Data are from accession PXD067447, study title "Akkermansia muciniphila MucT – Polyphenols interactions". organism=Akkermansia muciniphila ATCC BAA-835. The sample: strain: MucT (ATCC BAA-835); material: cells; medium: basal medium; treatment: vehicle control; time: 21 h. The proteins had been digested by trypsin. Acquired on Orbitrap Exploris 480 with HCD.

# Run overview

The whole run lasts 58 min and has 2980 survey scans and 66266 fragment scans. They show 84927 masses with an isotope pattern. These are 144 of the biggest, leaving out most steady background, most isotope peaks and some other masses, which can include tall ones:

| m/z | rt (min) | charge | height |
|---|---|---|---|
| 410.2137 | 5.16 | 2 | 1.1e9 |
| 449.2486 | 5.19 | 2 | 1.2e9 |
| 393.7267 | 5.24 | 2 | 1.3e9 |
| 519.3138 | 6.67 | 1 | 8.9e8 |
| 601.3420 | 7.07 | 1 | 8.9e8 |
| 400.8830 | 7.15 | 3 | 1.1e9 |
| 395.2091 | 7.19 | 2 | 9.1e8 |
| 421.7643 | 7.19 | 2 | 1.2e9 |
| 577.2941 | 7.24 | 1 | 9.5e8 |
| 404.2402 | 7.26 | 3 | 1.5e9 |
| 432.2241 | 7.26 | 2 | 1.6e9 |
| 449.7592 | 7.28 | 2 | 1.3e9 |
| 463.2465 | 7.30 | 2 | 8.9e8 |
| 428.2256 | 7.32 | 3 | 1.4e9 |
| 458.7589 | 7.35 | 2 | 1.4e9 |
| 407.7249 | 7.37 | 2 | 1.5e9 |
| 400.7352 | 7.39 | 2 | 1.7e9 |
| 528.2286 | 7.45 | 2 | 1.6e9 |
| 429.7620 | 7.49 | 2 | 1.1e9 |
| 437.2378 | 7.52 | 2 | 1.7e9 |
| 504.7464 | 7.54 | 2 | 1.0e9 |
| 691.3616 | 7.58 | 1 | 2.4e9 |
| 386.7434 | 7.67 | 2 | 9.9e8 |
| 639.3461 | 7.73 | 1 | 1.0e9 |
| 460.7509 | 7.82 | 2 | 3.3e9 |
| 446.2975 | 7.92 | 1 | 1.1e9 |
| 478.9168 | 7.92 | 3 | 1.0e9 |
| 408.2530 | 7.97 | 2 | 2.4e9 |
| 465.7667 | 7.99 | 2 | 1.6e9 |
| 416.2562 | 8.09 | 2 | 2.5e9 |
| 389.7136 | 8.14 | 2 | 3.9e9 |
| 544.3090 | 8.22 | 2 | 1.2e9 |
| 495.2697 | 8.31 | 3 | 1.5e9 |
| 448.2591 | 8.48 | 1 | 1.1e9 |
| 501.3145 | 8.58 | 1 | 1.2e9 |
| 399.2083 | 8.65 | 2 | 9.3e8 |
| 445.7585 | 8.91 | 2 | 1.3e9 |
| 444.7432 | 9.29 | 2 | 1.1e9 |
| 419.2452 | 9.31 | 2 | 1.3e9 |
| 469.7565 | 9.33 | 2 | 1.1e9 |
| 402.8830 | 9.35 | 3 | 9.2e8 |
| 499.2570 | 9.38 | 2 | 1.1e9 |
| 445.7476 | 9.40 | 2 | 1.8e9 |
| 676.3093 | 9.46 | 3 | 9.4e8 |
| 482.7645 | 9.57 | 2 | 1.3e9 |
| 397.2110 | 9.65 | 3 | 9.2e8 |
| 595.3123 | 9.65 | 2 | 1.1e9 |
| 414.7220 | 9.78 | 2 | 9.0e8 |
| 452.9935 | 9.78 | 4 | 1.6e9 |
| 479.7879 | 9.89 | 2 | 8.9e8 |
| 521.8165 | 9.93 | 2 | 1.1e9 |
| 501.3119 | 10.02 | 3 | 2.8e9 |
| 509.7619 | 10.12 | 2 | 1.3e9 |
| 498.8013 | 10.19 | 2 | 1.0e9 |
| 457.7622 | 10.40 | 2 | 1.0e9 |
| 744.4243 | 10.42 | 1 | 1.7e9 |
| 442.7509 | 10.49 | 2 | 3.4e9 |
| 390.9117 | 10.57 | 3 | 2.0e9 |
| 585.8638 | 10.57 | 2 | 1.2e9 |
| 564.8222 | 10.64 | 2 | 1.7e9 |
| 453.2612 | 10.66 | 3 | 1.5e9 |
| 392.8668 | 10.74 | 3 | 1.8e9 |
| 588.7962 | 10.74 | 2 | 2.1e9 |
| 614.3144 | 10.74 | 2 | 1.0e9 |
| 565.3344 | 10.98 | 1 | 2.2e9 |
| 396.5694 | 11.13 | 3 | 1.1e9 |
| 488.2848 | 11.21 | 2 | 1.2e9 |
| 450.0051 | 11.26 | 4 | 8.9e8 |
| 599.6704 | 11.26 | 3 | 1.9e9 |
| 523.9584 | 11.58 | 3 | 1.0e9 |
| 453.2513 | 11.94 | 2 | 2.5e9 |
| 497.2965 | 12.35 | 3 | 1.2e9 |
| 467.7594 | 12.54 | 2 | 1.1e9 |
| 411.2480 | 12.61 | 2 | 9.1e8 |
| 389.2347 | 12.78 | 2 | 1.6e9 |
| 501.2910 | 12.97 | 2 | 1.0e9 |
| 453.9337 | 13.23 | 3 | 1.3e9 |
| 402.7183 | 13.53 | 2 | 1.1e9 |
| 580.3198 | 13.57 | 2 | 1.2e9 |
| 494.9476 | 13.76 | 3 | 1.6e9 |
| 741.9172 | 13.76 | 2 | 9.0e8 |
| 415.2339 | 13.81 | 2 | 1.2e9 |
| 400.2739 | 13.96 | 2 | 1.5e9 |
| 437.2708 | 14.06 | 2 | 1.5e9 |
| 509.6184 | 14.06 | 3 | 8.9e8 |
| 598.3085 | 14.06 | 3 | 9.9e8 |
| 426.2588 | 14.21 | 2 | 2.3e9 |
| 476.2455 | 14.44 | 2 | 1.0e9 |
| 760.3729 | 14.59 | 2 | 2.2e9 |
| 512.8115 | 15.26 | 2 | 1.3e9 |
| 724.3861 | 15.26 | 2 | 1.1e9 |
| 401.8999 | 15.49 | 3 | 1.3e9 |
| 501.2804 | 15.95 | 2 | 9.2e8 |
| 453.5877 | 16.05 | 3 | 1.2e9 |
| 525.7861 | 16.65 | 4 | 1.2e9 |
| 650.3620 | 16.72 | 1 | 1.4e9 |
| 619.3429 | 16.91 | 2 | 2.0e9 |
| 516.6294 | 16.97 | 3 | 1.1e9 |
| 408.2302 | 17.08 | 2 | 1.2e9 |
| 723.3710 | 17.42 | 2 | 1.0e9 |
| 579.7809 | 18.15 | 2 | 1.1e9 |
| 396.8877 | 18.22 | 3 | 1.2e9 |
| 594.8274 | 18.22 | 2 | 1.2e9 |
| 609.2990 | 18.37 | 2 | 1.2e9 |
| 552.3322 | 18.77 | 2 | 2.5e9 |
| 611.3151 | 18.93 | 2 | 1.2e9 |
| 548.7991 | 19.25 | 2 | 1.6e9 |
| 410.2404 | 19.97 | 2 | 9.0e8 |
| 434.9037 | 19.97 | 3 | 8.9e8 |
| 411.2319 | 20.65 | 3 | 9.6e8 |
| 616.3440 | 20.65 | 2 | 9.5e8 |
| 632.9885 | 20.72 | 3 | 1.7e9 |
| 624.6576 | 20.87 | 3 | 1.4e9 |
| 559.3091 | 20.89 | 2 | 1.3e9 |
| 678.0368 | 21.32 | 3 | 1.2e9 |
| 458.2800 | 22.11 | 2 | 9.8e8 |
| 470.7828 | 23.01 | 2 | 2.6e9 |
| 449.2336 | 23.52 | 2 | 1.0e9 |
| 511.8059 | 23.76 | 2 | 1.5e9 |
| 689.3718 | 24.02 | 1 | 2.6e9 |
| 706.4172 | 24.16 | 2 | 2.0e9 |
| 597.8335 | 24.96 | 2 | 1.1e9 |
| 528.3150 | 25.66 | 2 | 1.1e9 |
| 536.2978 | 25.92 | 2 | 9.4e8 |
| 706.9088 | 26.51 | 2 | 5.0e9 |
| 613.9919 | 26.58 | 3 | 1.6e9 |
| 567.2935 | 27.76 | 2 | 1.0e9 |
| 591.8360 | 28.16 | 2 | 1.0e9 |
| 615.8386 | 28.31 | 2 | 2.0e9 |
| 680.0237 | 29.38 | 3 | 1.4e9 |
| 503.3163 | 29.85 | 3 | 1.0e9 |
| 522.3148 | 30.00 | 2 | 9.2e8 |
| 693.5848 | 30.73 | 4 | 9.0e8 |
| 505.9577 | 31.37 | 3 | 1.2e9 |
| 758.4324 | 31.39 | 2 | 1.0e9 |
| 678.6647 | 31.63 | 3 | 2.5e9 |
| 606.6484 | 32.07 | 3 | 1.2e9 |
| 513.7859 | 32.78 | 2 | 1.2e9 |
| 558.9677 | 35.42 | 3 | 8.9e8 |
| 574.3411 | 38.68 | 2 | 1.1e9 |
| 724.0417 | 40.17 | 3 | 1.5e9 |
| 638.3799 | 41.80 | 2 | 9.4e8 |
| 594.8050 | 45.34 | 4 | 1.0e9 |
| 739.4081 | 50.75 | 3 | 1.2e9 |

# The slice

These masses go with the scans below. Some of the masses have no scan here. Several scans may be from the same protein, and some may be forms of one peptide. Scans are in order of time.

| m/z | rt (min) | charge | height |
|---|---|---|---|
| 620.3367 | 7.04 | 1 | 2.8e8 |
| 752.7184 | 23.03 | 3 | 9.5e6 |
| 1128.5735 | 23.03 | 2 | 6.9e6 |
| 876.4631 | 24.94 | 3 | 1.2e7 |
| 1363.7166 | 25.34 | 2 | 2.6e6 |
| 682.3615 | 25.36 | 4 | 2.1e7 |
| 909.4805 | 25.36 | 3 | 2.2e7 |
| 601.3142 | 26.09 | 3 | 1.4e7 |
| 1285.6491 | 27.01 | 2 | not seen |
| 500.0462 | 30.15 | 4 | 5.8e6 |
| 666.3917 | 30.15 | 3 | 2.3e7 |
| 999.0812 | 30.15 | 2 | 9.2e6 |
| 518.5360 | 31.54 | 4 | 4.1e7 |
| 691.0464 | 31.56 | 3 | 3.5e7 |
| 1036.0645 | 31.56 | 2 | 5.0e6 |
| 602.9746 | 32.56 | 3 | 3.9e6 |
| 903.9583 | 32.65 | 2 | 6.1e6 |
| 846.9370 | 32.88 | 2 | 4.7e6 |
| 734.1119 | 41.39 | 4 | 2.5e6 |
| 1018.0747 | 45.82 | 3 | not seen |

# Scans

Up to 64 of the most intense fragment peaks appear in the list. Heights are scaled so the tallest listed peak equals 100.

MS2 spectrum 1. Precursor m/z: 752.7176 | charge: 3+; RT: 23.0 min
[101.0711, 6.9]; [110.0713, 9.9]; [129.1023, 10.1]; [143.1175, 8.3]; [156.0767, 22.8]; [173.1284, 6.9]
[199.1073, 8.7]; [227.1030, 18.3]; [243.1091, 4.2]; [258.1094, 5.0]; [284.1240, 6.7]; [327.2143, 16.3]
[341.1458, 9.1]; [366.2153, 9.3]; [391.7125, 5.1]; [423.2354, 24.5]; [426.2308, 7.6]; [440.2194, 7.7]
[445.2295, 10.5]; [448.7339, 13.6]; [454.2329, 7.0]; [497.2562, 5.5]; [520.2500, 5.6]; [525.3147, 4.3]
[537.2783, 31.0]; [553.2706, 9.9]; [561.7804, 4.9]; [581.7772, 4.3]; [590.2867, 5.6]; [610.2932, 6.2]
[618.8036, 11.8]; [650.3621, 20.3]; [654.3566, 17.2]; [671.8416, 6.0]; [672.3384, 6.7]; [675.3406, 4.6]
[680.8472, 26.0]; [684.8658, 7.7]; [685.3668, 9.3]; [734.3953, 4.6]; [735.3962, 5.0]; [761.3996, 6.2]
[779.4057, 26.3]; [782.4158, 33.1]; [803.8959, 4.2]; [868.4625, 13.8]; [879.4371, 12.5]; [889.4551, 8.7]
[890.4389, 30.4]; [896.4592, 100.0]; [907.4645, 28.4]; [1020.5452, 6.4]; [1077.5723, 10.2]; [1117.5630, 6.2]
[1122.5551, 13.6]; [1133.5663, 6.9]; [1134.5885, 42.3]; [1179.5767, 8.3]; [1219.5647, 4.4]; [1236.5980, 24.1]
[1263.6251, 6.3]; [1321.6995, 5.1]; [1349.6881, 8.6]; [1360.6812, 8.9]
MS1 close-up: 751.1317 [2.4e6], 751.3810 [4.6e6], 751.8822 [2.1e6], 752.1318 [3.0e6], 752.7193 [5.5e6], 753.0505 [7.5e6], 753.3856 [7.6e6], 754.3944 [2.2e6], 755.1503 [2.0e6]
Proposed peptides:
1) AVRPTEQNPEGGIQEINGPIH, probability 0.99
Protein: Large ribosomal subunit protein uL24 (rplX, B2UQM2)
Ions assigned:
101.0711  imm(Q)
110.0713  imm(H)
143.1175  a(2)
156.0767  y(1)
199.1073  int PT
227.1030  int PE
243.1091  int QN
258.1094  int EQ
284.1240  int PEG
327.2143  b(3)
341.1458  int NPE
366.2153  y(3)
391.7125  b(7)^2
423.2354  y(4)
440.2194  b(8)-17^2
445.2295  y(8)-18^2
448.7339  b(8)^2
454.2329  y(8)^2
497.2562  b(9)^2
520.2500  y(5)-17
525.3147  b(5)
537.2783  y(5)
553.2706  b(10)-17^2
561.7804  b(10)^2
581.7772  b(11)-17^2
590.2867  b(11)^2
610.2932  b(12)-17^2
618.8036  b(12)^2
650.3621  y(6)
654.3566  b(6)
671.8416  y(13)-18^2
672.3384  y(13)-17^2
675.3406  b(13)^2
680.8472  y(13)^2
761.3996  y(7)-18
779.4057  y(7)
782.4158  b(7)
803.8959  b(15)^2
868.4625  a(8)
879.4371  b(8)-17
889.4551  y(8)-18
890.4389  y(8)-17
896.4592  b(8)
907.4645  y(8)
1020.5452  y(9)
1077.5723  y(10)
1117.5630  y(11)-17
1122.5551  b(10)
1134.5885  y(11)
1179.5767  b(11)
1219.5647  b(12)-17
1236.5980  b(12)
1263.6251  y(12)
1349.6881  b(13)
1360.6812  y(13)

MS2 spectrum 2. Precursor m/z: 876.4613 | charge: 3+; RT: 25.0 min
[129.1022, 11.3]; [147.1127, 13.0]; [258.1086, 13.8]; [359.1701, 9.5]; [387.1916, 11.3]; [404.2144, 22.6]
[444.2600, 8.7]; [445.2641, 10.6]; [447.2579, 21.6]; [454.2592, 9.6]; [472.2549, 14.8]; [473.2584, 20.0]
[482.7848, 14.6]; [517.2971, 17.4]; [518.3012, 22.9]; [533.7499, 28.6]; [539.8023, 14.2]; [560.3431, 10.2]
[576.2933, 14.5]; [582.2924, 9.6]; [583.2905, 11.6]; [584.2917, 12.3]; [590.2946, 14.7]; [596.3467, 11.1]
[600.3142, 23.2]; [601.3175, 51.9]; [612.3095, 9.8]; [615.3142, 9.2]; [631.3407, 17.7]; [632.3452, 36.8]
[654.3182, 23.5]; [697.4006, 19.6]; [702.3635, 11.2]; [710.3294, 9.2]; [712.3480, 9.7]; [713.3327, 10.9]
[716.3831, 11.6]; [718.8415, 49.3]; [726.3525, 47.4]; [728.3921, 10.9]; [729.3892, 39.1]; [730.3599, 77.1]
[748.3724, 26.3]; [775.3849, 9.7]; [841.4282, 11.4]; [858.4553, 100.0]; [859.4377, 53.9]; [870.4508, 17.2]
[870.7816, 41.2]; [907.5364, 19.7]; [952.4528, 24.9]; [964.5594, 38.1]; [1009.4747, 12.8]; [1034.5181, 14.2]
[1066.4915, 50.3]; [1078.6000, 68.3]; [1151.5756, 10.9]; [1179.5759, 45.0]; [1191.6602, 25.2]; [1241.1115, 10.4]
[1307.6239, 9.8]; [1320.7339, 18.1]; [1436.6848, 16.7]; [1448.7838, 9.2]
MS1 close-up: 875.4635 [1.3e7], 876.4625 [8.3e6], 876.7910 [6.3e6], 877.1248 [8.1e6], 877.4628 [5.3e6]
Proposed peptides:
1) RPTEQNPEGGIQEINGPIHISNVK, probability 0.99
Protein: Large ribosomal subunit protein uL24 (rplX, B2UQM2)
Ions assigned:
129.1022  y(1)-18
147.1127  y(1)
258.1086  int EQ
445.2641  y(8)-18^2
447.2579  y(4)
482.7848  y(9)^2
533.7499  b(10)^2
539.8023  y(10)^2
560.3431  y(5)
582.2924  int PEGGIQ
590.2946  b(11)^2
596.3467  y(11)^2
612.3095  b(5)
654.3182  b(12)^2
697.4006  y(6)
710.3294  b(13)-17^2
716.3831  y(13)-17^2
718.8415  b(13)^2
726.3525  b(6)
775.3849  b(14)^2
870.4508  parent-18^3
870.7816  parent-17^3
907.5364  y(8)
952.4528  b(8)
964.5594  y(9)
1009.4747  b(9)
1034.5181  b(19)^2
1066.4915  b(10)
1078.6000  y(10)
1151.5756  a(11)
1179.5759  b(11)
1241.1115  b(23)^2
1307.6239  b(12)
1320.7339  y(12)
1436.6848  b(13)
1448.7838  y(13)

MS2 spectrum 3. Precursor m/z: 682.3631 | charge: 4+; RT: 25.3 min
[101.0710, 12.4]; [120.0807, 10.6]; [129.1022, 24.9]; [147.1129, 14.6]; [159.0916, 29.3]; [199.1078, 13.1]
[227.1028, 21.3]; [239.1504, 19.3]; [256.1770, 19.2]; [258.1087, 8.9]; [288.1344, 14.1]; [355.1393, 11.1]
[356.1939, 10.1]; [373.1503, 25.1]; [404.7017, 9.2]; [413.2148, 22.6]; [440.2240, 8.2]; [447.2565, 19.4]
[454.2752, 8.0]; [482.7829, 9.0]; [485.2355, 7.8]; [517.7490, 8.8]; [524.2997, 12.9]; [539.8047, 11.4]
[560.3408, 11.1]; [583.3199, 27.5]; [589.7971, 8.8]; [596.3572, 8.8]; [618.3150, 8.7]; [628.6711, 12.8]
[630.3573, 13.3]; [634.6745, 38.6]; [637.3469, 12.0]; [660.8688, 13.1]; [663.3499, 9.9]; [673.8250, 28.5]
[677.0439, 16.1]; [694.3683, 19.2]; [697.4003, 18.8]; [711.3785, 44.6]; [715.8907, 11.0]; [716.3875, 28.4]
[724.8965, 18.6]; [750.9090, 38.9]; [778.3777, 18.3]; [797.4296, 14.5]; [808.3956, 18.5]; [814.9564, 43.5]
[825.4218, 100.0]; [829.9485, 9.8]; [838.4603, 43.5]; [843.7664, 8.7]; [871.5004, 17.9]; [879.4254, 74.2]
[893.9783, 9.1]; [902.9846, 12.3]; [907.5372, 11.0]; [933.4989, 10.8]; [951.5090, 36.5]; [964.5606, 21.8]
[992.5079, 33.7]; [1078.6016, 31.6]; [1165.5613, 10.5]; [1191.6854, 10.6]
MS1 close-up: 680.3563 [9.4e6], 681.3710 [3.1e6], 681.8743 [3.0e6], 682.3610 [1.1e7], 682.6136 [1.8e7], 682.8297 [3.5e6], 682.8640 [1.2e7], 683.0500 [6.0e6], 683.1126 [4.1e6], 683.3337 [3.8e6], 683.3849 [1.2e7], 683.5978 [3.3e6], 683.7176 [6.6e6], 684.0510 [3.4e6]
Against scan 2, the neutral mass is about 99.06 Da heavier. Shared peaks include scan 2's y(4), y(5), y(6), y(8), y(9), y(9)^2, y(10) and y(10)^2. Moved by the same mass: scan 2's b(5) to 711.3785 (b(6) here), b(6) to 825.4218 (b(7) here), b(10) to 1165.5613 (b(11) here).
Proposed peptides:
1) VRPTEQNPEGGIQEINGPIHISNVK, probability 0.99
Protein: Large ribosomal subunit protein uL24 (rplX, B2UQM2)
Ions assigned:
101.0710  imm(Q)
120.0807  b(2)-17^2
129.1022  y(1)-18
147.1129  y(1)
199.1078  int PT
227.1028  int PE
239.1504  b(2)-17
256.1770  b(2)
258.1087  int EQ
356.1939  b(6)^2
404.7017  b(7)-17^2
413.2148  b(7)^2
447.2565  y(4)
454.2752  b(4)
482.7829  y(9)^2
485.2355  int QEIN
517.7490  b(9)-17^2
539.8047  y(10)^2
560.3408  y(5)
583.3199  b(5)
634.6745  y(18)^3
660.8688  y(12)^2
697.4003  y(6)
711.3785  b(6)
715.8907  y(13)-18^2
716.3875  y(13)-17^2
724.8965  y(13)^2
797.4296  a(7)
808.3956  b(7)-17
825.4218  b(7)
829.9485  y(16)-17^2
838.4603  y(16)^2
893.9783  y(17)-18^2
902.9846  y(17)^2
907.5372  y(8)
951.5090  y(18)^2
964.5606  y(9)
1078.6016  y(10)
1165.5613  b(11)
1191.6854  y(11)

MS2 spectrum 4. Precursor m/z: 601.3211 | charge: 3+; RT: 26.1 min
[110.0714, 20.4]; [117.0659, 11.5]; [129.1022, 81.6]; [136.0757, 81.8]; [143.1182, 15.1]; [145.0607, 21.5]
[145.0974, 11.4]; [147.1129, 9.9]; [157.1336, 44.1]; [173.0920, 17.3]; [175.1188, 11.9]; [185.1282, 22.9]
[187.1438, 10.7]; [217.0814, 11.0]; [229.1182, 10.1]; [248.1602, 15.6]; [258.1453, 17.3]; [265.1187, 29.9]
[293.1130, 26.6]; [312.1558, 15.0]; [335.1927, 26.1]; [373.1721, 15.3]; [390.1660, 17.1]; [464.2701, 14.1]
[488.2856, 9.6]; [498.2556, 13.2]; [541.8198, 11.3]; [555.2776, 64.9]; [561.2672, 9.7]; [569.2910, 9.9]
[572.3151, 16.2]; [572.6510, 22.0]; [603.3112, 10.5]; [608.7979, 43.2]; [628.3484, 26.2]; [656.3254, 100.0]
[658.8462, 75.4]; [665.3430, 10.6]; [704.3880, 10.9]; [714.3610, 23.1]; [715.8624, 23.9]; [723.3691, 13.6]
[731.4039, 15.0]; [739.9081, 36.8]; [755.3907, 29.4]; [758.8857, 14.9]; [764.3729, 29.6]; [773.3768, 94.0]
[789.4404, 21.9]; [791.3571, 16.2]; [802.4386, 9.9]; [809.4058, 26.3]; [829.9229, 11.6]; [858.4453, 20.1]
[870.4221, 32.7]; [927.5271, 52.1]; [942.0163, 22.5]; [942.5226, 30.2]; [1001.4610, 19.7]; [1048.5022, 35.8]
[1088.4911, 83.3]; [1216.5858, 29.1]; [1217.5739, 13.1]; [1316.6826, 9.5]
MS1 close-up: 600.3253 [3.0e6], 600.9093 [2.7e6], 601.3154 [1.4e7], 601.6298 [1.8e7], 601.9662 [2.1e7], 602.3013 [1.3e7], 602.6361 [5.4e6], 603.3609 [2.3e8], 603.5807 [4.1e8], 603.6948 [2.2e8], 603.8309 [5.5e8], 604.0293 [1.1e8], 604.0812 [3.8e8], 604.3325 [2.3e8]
Proposed peptides:
1) ALTAEPYEPVKDLAER, probability 0.90
Protein: Putative lipoprotein (Amuc_2001, B2UP41)
Ions assigned:
136.0757  imm(Y)
157.1336  a(2)
175.1188  y(1)
185.1282  b(2)
390.1660  int EPY
464.2701  y(8)^2
488.2856  y(4)
603.3112  y(5)
658.8462  y(11)^2
723.3691  y(12)^2
731.4039  y(6)
758.8857  y(13)^2
809.4058  y(14)^2
927.5271  y(8)
1316.6826  y(11)
Another precursor seems to contribute: SGIDTIKSMDVTGYSTK (3+, m/z 601.63): b(2) 145.0607, y(1) 147.1129, y(2) 248.1602, b(3) 258.1453, y(3) 335.1927, b(4) 373.1721, y(4) 498.2556, y(5) 555.2776, y(6) 656.3254, y(7) 755.3907, y(8) 870.4221, y(9) 1001.4610, b(10) 1048.5022, y(10) 1088.4911, y(11) 1216.5858

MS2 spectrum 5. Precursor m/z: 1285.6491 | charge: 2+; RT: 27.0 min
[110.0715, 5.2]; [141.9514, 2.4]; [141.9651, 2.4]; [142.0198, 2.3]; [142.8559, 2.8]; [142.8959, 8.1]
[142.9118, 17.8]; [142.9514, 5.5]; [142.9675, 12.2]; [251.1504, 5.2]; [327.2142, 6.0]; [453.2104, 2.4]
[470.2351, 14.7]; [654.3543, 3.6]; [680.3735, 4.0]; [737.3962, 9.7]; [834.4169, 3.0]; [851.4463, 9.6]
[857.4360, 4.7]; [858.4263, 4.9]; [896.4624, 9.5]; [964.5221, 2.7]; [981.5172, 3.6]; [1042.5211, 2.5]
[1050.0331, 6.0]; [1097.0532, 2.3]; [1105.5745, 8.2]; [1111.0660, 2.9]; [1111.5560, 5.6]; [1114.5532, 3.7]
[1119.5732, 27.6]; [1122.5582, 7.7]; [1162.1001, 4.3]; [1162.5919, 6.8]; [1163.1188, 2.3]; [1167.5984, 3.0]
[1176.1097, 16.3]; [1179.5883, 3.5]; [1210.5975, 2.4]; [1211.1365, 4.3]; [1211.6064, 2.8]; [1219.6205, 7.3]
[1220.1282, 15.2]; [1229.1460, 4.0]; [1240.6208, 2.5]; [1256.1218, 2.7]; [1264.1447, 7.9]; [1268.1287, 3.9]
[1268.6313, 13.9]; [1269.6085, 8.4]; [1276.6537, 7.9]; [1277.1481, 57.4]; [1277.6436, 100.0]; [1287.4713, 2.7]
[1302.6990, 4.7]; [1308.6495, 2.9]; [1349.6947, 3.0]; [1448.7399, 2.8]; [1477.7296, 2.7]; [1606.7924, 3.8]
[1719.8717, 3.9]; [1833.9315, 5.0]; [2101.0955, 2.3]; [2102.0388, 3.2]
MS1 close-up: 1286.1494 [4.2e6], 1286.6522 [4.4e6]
Compared with scan 1, the neutral mass is about 314.15 Da heavier. The peaks in common include that scan's b(3), b(6), b(8), b(10), b(11) and b(13). Moved by the same mass: scan 1's y(1) to 470.2351 (y(4) here), y(3) to 680.3735 (y(6) here), y(4) to 737.3962 (y(7) here), y(5) to 851.4463 (y(8) here), y(6) to 964.5221 (y(9) here).
Proposed peptides:
1) AVRPTEQNPEGGIQEINGPIHISN, probability 0.99
Protein: Large ribosomal subunit protein uL24 (rplX, B2UQM2)
Ions assigned:
110.0715  imm(H)
251.1504  int IH
327.2142  b(3)
453.2104  y(4)-17
470.2351  y(4)
654.3543  b(6)
680.3735  y(6)
737.3962  y(7)
834.4169  y(8)-17
851.4463  y(8)
896.4624  b(8)
964.5221  y(9)
1042.5211  b(20)-17^2
1111.0660  b(21)-17^2
1119.5732  b(21)^2
1122.5582  b(10)
1167.5984  b(22)-17^2
1176.1097  b(22)^2
1179.5883  b(11)
1210.5975  b(23)-18^2
1219.6205  b(23)^2
1220.1282  b(23)^2 iso1
1276.6537  parent-18^2
1277.1481  parent-17^2
1277.6436  parent-17^2 iso1
1349.6947  b(13)
1448.7399  y(14)
1477.7296  b(14)
1606.7924  b(15)
1719.8717  b(16)
1833.9315  b(17)
2101.0955  b(20)

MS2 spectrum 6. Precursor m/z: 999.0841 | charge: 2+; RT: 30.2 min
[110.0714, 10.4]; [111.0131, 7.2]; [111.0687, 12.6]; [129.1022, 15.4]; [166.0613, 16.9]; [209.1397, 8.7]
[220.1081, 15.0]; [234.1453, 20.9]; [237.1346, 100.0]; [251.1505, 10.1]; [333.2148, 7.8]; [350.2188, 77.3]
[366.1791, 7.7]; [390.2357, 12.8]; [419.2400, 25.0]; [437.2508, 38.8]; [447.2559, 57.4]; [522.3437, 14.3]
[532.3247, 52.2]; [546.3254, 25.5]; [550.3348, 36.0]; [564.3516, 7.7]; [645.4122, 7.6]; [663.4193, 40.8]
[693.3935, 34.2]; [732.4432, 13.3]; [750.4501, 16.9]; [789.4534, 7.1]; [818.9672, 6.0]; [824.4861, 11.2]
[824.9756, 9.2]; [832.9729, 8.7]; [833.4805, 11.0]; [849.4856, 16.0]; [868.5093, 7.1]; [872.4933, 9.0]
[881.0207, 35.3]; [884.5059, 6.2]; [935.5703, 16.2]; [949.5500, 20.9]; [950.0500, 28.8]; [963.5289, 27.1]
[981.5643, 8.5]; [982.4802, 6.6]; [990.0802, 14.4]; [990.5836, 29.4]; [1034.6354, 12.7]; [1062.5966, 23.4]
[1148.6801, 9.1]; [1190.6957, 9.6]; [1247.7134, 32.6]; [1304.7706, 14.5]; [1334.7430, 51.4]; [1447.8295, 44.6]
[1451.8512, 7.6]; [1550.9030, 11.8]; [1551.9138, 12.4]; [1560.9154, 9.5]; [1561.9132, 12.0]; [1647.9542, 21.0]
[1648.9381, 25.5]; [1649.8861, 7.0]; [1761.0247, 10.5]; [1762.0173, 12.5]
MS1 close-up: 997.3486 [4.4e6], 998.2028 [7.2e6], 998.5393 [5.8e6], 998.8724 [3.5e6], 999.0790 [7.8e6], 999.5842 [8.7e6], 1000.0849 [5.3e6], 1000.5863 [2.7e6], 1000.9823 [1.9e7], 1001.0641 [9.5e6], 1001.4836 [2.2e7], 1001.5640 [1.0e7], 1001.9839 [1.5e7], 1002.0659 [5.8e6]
Proposed peptides:
1) VHLSILSGKVNGVFVGGVSK, probability 0.99
Protein: Putative lipoprotein (Amuc_2001, B2UP41)
Ions assigned:
110.0714  imm(H)
129.1022  y(1)-18
209.1397  a(2)
234.1453  y(2)
237.1346  b(2)
251.1505  int HL
333.2148  y(3)
350.2188  b(3)
390.2357  y(4)
419.2400  b(4)-18
437.2508  b(4)
447.2559  y(5)
522.3437  a(5)
532.3247  b(5)-18
546.3254  y(6)
550.3348  b(5)
645.4122  b(6)-18
663.4193  b(6)
693.3935  y(7)
732.4432  b(7)-18
750.4501  b(7)
832.9729  b(17)^2
833.4805  b(17)^2 iso1
849.4856  y(9)
881.0207  y(18)^2
935.5703  b(9)
949.5500  y(19)^2
950.0500  y(19)^2 iso1
963.5289  y(10)
990.0802  parent-18^2
990.5836  parent-18^2 iso1
1034.6354  b(10)
1062.5966  y(11)
1148.6801  b(11)
1190.6957  y(12)
1247.7134  y(13)
1304.7706  b(13)
1334.7430  y(14)
1447.8295  y(15)
1451.8512  b(14)
1550.9030  b(15)
1551.9138  b(15) iso1
1560.9154  y(16)
1561.9132  y(16) iso1
1647.9542  y(17)
1761.0247  y(18)
1762.0173  y(18) iso1

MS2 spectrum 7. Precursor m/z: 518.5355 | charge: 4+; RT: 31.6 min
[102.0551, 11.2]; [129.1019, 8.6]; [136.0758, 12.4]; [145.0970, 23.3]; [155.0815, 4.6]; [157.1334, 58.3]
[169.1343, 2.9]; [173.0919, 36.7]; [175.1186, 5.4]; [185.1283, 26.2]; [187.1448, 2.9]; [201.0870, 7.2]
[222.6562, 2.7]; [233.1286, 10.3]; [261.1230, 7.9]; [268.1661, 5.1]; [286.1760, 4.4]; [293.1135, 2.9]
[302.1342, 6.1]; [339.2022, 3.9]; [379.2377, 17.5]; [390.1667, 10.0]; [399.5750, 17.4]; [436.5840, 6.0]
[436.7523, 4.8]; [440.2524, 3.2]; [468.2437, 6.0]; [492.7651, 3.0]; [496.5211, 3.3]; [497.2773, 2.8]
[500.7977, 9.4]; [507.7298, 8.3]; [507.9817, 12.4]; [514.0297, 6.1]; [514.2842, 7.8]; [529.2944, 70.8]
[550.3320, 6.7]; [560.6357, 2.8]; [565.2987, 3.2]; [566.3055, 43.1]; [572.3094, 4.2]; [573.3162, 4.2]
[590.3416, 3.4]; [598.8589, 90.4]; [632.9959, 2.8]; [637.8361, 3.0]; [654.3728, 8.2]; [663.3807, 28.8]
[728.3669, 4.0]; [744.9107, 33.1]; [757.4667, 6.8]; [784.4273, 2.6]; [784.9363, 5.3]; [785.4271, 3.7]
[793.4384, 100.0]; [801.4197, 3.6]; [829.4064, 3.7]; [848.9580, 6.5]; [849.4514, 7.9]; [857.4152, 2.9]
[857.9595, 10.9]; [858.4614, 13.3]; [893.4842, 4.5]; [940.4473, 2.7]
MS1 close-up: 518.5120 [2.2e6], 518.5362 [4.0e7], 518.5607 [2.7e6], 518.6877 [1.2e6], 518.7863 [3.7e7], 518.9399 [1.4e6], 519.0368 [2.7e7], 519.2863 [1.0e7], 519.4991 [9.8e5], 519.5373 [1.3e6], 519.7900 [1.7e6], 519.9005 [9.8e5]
Against scan 4, this peptide measures about 269.17 Da heavier. Shared peaks include that scan's b(2) and y(1). Moved by the same mass, divided by the ion's charge: scan 4's y(4) to 757.4667 (y(6) here), y(8)^2 to 598.8589 (y(10)^2 here), y(11)^2 to 793.4384 (y(13)^2 here), y(12)^2 to 857.9595 (y(14)^2 here), y(13)^2 to 893.4842 (y(15)^2 here).
Proposed peptides:
1) ALTAEPYEPVKDLAERLR, probability 0.99
Protein: Putative lipoprotein (Amuc_2001, B2UP41)
Ions assigned:
102.0551  imm(E)
136.0758  imm(Y)
145.0970  int TA-28
155.0815  int TA-18
157.1334  a(2)
173.0919  int TA
175.1186  y(1)
185.1283  b(2)
201.0870  int AE
222.6562  y(3)^2
233.1286  int PY-28
261.1230  int PY
268.1661  b(3)-18
286.1760  b(3)
293.1135  int YE
302.1342  int TAE
339.2022  b(4)-18
379.2377  y(6)^2
390.1667  int EPY
399.5750  y(10)^3
436.7523  y(7)^2
440.2524  int PVKD
468.2437  b(5)-18
500.7977  y(8)^2
514.0297  parent-18^4
514.2842  parent-18^4 iso1
529.2944  y(13)^3
550.3320  y(9)^2
565.2987  b(6)-18
572.3094  y(14)^3
590.3416  y(10)-17^2
598.8589  y(10)^2
654.3728  y(11)-18^2
663.3807  y(11)^2
728.3669  b(7)-18
744.9107  y(12)^2
757.4667  y(6)
784.4273  y(13)-18^2
793.4384  y(13)^2
848.9580  y(14)-18^2
849.4514  y(14)-17^2
857.9595  y(14)^2
858.4614  y(14)^2 iso1
893.4842  y(15)^2

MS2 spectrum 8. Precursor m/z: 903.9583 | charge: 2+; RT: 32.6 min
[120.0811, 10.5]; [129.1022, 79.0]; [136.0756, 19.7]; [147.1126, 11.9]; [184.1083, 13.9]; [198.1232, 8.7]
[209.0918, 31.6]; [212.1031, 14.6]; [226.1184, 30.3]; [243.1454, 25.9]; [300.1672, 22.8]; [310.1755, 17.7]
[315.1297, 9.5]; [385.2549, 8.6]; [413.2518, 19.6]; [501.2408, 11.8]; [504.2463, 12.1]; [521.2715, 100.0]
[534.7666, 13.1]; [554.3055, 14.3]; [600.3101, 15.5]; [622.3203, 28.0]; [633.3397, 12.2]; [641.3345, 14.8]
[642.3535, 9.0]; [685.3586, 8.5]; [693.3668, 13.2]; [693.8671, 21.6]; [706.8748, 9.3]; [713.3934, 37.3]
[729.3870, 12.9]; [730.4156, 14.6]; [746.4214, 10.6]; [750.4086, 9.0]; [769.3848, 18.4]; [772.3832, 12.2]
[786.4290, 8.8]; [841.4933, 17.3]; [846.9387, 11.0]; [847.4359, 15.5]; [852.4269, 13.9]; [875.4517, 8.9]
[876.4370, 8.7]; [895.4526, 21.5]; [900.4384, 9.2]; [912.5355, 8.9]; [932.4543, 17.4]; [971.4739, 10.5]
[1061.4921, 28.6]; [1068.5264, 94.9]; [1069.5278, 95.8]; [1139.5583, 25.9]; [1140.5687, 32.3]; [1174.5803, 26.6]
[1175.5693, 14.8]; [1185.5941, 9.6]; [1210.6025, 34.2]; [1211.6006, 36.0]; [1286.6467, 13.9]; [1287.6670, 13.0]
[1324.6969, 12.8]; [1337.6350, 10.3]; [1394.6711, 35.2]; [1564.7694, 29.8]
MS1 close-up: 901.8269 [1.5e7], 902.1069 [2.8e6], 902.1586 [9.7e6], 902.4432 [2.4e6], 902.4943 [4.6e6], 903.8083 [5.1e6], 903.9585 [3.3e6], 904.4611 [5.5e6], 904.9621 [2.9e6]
Proposed peptides:
1) NKGLGYIEYFTPNYK, probability 0.99
Protein: Putative lipoprotein (Amuc_2001, B2UP41)
Ions assigned:
120.0811  imm(F)
129.1022  y(1)-18
136.0756  imm(Y)
147.1126  y(1)
184.1083  int PN-28
212.1031  int PN
226.1184  b(2)-17
243.1454  b(2)
300.1672  b(3)
310.1755  y(2)
385.2549  a(4)
413.2518  b(4)
504.2463  y(4)-17
521.2715  y(4)
622.3203  y(5)
633.3397  b(6)
729.3870  b(7)-17
746.4214  b(7)
769.3848  y(6)
846.9387  y(14)^2
847.4359  y(14)^2 iso1
875.4517  b(8)
895.4526  parent-17^2
932.4543  y(7)
1061.4921  y(8)
1174.5803  y(9)
1185.5941  b(10)
1286.6467  b(11)
1337.6350  y(10)
1394.6711  y(11)
1564.7694  y(13)
Another precursor seems to contribute: AGRTDVLKVMNEAIAAPAQMSPNAPR (3+, m/z 903.47): b(5) 501.2408, y(5) 554.3055, b(6) 600.3101, y(6) 641.3345, b(7) 713.3934, y(7) 772.3832, b(8) 841.4933, y(8) 900.4384, y(9) 971.4739, y(10) 1068.5264, y(11) 1139.5583, y(12) 1210.6025

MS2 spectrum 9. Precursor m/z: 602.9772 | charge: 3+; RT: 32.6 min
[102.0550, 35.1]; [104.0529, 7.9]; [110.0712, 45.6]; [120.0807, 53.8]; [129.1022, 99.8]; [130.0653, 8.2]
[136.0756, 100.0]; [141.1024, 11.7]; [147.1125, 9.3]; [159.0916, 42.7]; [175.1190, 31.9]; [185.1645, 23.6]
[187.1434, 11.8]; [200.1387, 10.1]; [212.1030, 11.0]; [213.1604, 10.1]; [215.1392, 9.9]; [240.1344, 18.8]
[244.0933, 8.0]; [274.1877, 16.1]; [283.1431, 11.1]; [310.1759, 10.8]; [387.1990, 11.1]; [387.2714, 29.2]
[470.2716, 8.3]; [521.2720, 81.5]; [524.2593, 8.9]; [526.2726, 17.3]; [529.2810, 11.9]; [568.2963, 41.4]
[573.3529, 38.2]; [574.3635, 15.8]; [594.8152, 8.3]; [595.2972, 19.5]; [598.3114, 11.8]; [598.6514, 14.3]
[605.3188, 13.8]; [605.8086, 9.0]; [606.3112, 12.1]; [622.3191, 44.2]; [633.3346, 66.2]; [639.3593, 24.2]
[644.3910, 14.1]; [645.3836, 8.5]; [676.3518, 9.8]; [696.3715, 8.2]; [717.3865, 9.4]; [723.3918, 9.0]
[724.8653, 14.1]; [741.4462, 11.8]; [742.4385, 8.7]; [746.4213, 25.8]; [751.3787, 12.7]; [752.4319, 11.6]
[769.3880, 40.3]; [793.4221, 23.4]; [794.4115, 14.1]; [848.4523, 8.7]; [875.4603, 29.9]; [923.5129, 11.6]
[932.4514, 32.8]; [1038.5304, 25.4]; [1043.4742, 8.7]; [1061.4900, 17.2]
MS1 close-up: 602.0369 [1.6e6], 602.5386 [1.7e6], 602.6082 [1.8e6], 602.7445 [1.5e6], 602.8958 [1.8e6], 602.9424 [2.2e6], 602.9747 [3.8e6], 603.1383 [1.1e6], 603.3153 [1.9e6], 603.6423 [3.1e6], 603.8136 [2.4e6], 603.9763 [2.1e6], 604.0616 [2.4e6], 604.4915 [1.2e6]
Same neutral mass as scan 8, at another charge and at about the same time. The peaks in common include that scan's b(8), y(1), y(2), y(4), y(5), y(6), y(7) and y(8).
Proposed peptides:
1) NKGLGYIEYFTPNYK, probability 0.99
Protein: Putative lipoprotein (Amuc_2001, B2UP41)
Ions assigned:
102.0550  imm(E)
120.0807  imm(F)
129.1022  y(1)-18
136.0756  imm(Y)
147.1125  y(1)
212.1030  int PN
283.1431  b(3)-17
310.1759  y(2)
470.2716  b(5)
521.2720  y(4)
622.3191  y(5)
633.3346  b(6)
746.4213  b(7)
751.3787  y(6)-18
769.3880  y(6)
875.4603  b(8)
932.4514  y(7)
1038.5304  b(9)
1043.4742  y(8)-18
1061.4900  y(8)

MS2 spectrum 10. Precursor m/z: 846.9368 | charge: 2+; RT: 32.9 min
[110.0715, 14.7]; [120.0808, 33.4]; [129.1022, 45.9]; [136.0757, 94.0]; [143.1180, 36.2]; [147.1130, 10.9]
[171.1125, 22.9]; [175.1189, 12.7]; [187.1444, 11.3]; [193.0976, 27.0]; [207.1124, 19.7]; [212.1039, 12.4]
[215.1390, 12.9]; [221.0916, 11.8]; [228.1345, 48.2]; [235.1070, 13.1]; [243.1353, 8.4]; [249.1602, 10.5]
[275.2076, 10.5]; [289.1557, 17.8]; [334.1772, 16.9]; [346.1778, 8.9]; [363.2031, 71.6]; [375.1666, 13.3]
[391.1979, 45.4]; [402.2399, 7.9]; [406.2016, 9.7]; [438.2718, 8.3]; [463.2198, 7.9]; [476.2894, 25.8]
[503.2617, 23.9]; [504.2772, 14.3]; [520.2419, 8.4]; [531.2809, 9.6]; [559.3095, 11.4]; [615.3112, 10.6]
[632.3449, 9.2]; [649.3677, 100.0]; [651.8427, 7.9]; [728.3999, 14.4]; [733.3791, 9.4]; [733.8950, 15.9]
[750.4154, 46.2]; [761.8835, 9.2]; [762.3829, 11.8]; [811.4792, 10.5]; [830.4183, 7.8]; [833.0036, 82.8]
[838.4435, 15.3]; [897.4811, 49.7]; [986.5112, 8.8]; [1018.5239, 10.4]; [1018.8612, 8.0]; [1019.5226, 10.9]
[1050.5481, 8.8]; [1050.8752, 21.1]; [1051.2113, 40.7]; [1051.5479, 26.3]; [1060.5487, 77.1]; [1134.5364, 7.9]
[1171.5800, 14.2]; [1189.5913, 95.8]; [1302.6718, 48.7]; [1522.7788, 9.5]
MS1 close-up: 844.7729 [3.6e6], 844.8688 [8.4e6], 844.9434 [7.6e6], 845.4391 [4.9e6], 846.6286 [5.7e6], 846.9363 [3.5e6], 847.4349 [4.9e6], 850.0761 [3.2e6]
Proposed peptides:
1) GLGYIEYFTPNYKK, probability 0.99
Protein: Putative lipoprotein (Amuc_2001, B2UP41)
Ions assigned:
120.0808  imm(F)
129.1022  y(1)-18
136.0757  imm(Y)
143.1180  a(2)
147.1130  y(1)
171.1125  b(2)
193.0976  int GY-28
212.1039  int PN
215.1390  int IE-28
221.0916  int GY
228.1345  b(3)
243.1353  int IE
275.2076  y(2)
334.1772  int LGY
346.1778  int FTP
363.2031  a(4)
375.1666  int PNY
391.1979  b(4)
438.2718  y(3)
463.2198  int GYIE
476.2894  a(5)
503.2617  int PNYK
504.2772  b(5)
615.3112  b(6)-18
632.3449  y(5)-17
649.3677  y(5)
651.8427  y(10)^2
733.3791  y(11)^2
750.4154  y(6)
761.8835  y(12)^2
762.3829  y(12)^2 iso1
897.4811  y(7)
1060.5487  y(8)
1171.5800  y(9)-18
1189.5913  y(9)
1302.6718  y(10)

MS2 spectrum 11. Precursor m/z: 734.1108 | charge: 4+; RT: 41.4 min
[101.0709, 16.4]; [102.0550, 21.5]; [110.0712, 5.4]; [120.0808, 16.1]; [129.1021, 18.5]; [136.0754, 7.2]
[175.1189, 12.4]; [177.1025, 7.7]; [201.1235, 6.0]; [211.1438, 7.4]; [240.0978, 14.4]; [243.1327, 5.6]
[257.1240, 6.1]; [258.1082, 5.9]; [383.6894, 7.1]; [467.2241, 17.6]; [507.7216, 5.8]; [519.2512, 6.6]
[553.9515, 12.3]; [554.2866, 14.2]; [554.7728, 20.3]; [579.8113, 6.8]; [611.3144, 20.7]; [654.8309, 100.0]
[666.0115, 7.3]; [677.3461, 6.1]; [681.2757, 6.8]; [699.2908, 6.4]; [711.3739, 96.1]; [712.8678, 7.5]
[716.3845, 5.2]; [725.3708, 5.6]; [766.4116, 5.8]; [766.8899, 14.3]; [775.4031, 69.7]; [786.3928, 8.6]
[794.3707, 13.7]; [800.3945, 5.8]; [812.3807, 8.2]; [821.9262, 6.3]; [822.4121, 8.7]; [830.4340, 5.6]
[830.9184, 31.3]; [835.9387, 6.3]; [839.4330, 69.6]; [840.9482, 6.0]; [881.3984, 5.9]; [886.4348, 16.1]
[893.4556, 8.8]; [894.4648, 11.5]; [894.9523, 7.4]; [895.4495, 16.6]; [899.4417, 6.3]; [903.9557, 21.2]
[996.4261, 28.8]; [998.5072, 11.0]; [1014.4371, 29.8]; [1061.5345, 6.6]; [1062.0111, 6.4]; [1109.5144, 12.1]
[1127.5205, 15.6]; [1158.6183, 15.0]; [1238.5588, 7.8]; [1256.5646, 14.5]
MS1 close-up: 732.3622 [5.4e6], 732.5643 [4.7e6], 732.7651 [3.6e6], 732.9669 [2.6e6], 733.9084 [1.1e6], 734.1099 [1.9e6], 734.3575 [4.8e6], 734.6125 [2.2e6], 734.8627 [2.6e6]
Proposed peptides:
1) ETETHTISDLEQQLSLAVAREDYER, probability 0.99
Protein: UvrB/UvrC protein (Amuc_0057, B2ULB4)
Ions assigned:
101.0709  imm(Q)
102.0550  a(1)
110.0712  imm(H)
136.0754  imm(Y)
175.1189  y(1)
201.1235  int IS
240.0978  int EQ-18
243.1327  int LE
257.1240  int QQ
258.1082  int EQ
467.2241  y(3)
507.7216  b(9)^2
519.2512  y(8)^2
554.7728  y(9)^2
611.3144  y(10)^2
654.8309  y(11)^2
699.2908  b(6)
711.3739  y(12)^2
766.8899  y(13)-17^2
775.4031  y(13)^2
794.3707  b(7)-18
812.3807  b(7)
830.4340  y(14)-18^2
830.9184  y(14)-17^2
839.4330  y(14)^2
881.3984  b(8)-18
894.9523  y(15)-18^2
903.9557  y(15)^2
996.4261  b(9)-18
998.5072  b(18)^2
1014.4371  b(9)
1061.5345  y(18)^2
1109.5144  b(10)-18
1127.5205  b(10)
1238.5588  b(11)-18
1256.5646  b(11)

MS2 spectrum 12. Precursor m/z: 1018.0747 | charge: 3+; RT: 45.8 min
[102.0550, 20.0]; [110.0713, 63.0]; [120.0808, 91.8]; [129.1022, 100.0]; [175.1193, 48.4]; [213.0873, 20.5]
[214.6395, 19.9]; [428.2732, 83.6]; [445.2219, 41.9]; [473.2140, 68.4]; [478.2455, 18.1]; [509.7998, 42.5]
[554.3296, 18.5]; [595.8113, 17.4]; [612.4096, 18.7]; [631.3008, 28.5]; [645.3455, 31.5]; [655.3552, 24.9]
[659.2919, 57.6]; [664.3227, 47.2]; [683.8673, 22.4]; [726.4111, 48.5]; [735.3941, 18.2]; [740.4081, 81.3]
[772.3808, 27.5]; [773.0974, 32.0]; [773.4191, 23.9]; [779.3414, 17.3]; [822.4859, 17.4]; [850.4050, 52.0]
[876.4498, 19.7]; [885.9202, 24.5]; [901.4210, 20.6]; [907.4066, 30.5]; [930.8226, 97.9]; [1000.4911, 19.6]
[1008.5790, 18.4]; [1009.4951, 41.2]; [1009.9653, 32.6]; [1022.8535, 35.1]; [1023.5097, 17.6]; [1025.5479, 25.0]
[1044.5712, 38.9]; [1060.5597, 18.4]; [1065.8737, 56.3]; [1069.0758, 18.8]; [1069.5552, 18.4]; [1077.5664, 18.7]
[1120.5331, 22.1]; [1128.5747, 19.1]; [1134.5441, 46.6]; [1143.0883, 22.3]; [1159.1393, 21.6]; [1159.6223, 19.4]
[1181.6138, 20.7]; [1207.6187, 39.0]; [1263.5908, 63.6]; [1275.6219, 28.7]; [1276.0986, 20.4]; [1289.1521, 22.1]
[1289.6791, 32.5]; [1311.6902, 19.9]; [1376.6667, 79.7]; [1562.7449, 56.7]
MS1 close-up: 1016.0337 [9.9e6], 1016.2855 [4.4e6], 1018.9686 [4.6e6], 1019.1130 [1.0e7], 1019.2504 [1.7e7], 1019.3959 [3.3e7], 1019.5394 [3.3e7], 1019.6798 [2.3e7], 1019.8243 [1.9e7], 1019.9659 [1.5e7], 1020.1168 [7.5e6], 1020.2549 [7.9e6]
Proposed peptides: no reliable match

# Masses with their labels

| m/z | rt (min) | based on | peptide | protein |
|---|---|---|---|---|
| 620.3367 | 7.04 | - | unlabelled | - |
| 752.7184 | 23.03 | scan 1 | AVRPTEQNPEGGIQEINGPIH | rplX |
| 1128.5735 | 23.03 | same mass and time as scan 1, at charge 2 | AVRPTEQNPEGGIQEINGPIH | rplX |
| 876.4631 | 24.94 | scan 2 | RPTEQNPEGGIQEINGPIHISNVK | rplX |
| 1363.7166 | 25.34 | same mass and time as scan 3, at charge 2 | VRPTEQNPEGGIQEINGPIHISNVK | rplX |
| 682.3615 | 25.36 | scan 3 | VRPTEQNPEGGIQEINGPIHISNVK | rplX |
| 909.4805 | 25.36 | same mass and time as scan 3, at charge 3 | VRPTEQNPEGGIQEINGPIHISNVK | rplX |
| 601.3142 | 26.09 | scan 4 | ALTAEPYEPVKDLAER | Putative lipoprotein (B2UP41) |
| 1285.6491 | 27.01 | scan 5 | AVRPTEQNPEGGIQEINGPIHISN | rplX |
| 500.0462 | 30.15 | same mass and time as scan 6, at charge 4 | VHLSILSGKVNGVFVGGVSK | Putative lipoprotein (B2UP41) |
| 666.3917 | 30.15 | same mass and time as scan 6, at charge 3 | VHLSILSGKVNGVFVGGVSK | Putative lipoprotein (B2UP41) |
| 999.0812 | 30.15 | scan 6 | VHLSILSGKVNGVFVGGVSK | Putative lipoprotein (B2UP41) |
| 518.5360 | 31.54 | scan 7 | ALTAEPYEPVKDLAERLR | Putative lipoprotein (B2UP41) |
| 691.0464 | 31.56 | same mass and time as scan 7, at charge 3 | ALTAEPYEPVKDLAERLR | Putative lipoprotein (B2UP41) |
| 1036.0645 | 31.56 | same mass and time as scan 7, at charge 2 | ALTAEPYEPVKDLAERLR | Putative lipoprotein (B2UP41) |
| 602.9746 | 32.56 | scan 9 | NKGLGYIEYFTPNYK | Putative lipoprotein (B2UP41) |
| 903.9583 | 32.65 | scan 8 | NKGLGYIEYFTPNYK | Putative lipoprotein (B2UP41) |
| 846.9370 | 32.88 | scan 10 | GLGYIEYFTPNYKK | Putative lipoprotein (B2UP41) |
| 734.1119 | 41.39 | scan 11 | ETETHTISDLEQQLSLAVAREDYER | UvrB/UvrC protein (B2ULB4) |
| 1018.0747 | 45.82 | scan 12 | unlabelled | - |

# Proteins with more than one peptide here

- Scans 1, 2, 3 and 5: 4 peptides of Large ribosomal subunit protein uL24 (rplX, B2UQM2). These scans cover residues 47-72 of its 75 residues.
- Scans 4, 6, 7, 8, 9 and 10: 5 peptides of Putative lipoprotein (Amuc_2001, B2UP41). These scans cover residues 147-164, 226-241 and 245-264 of its 679 residues.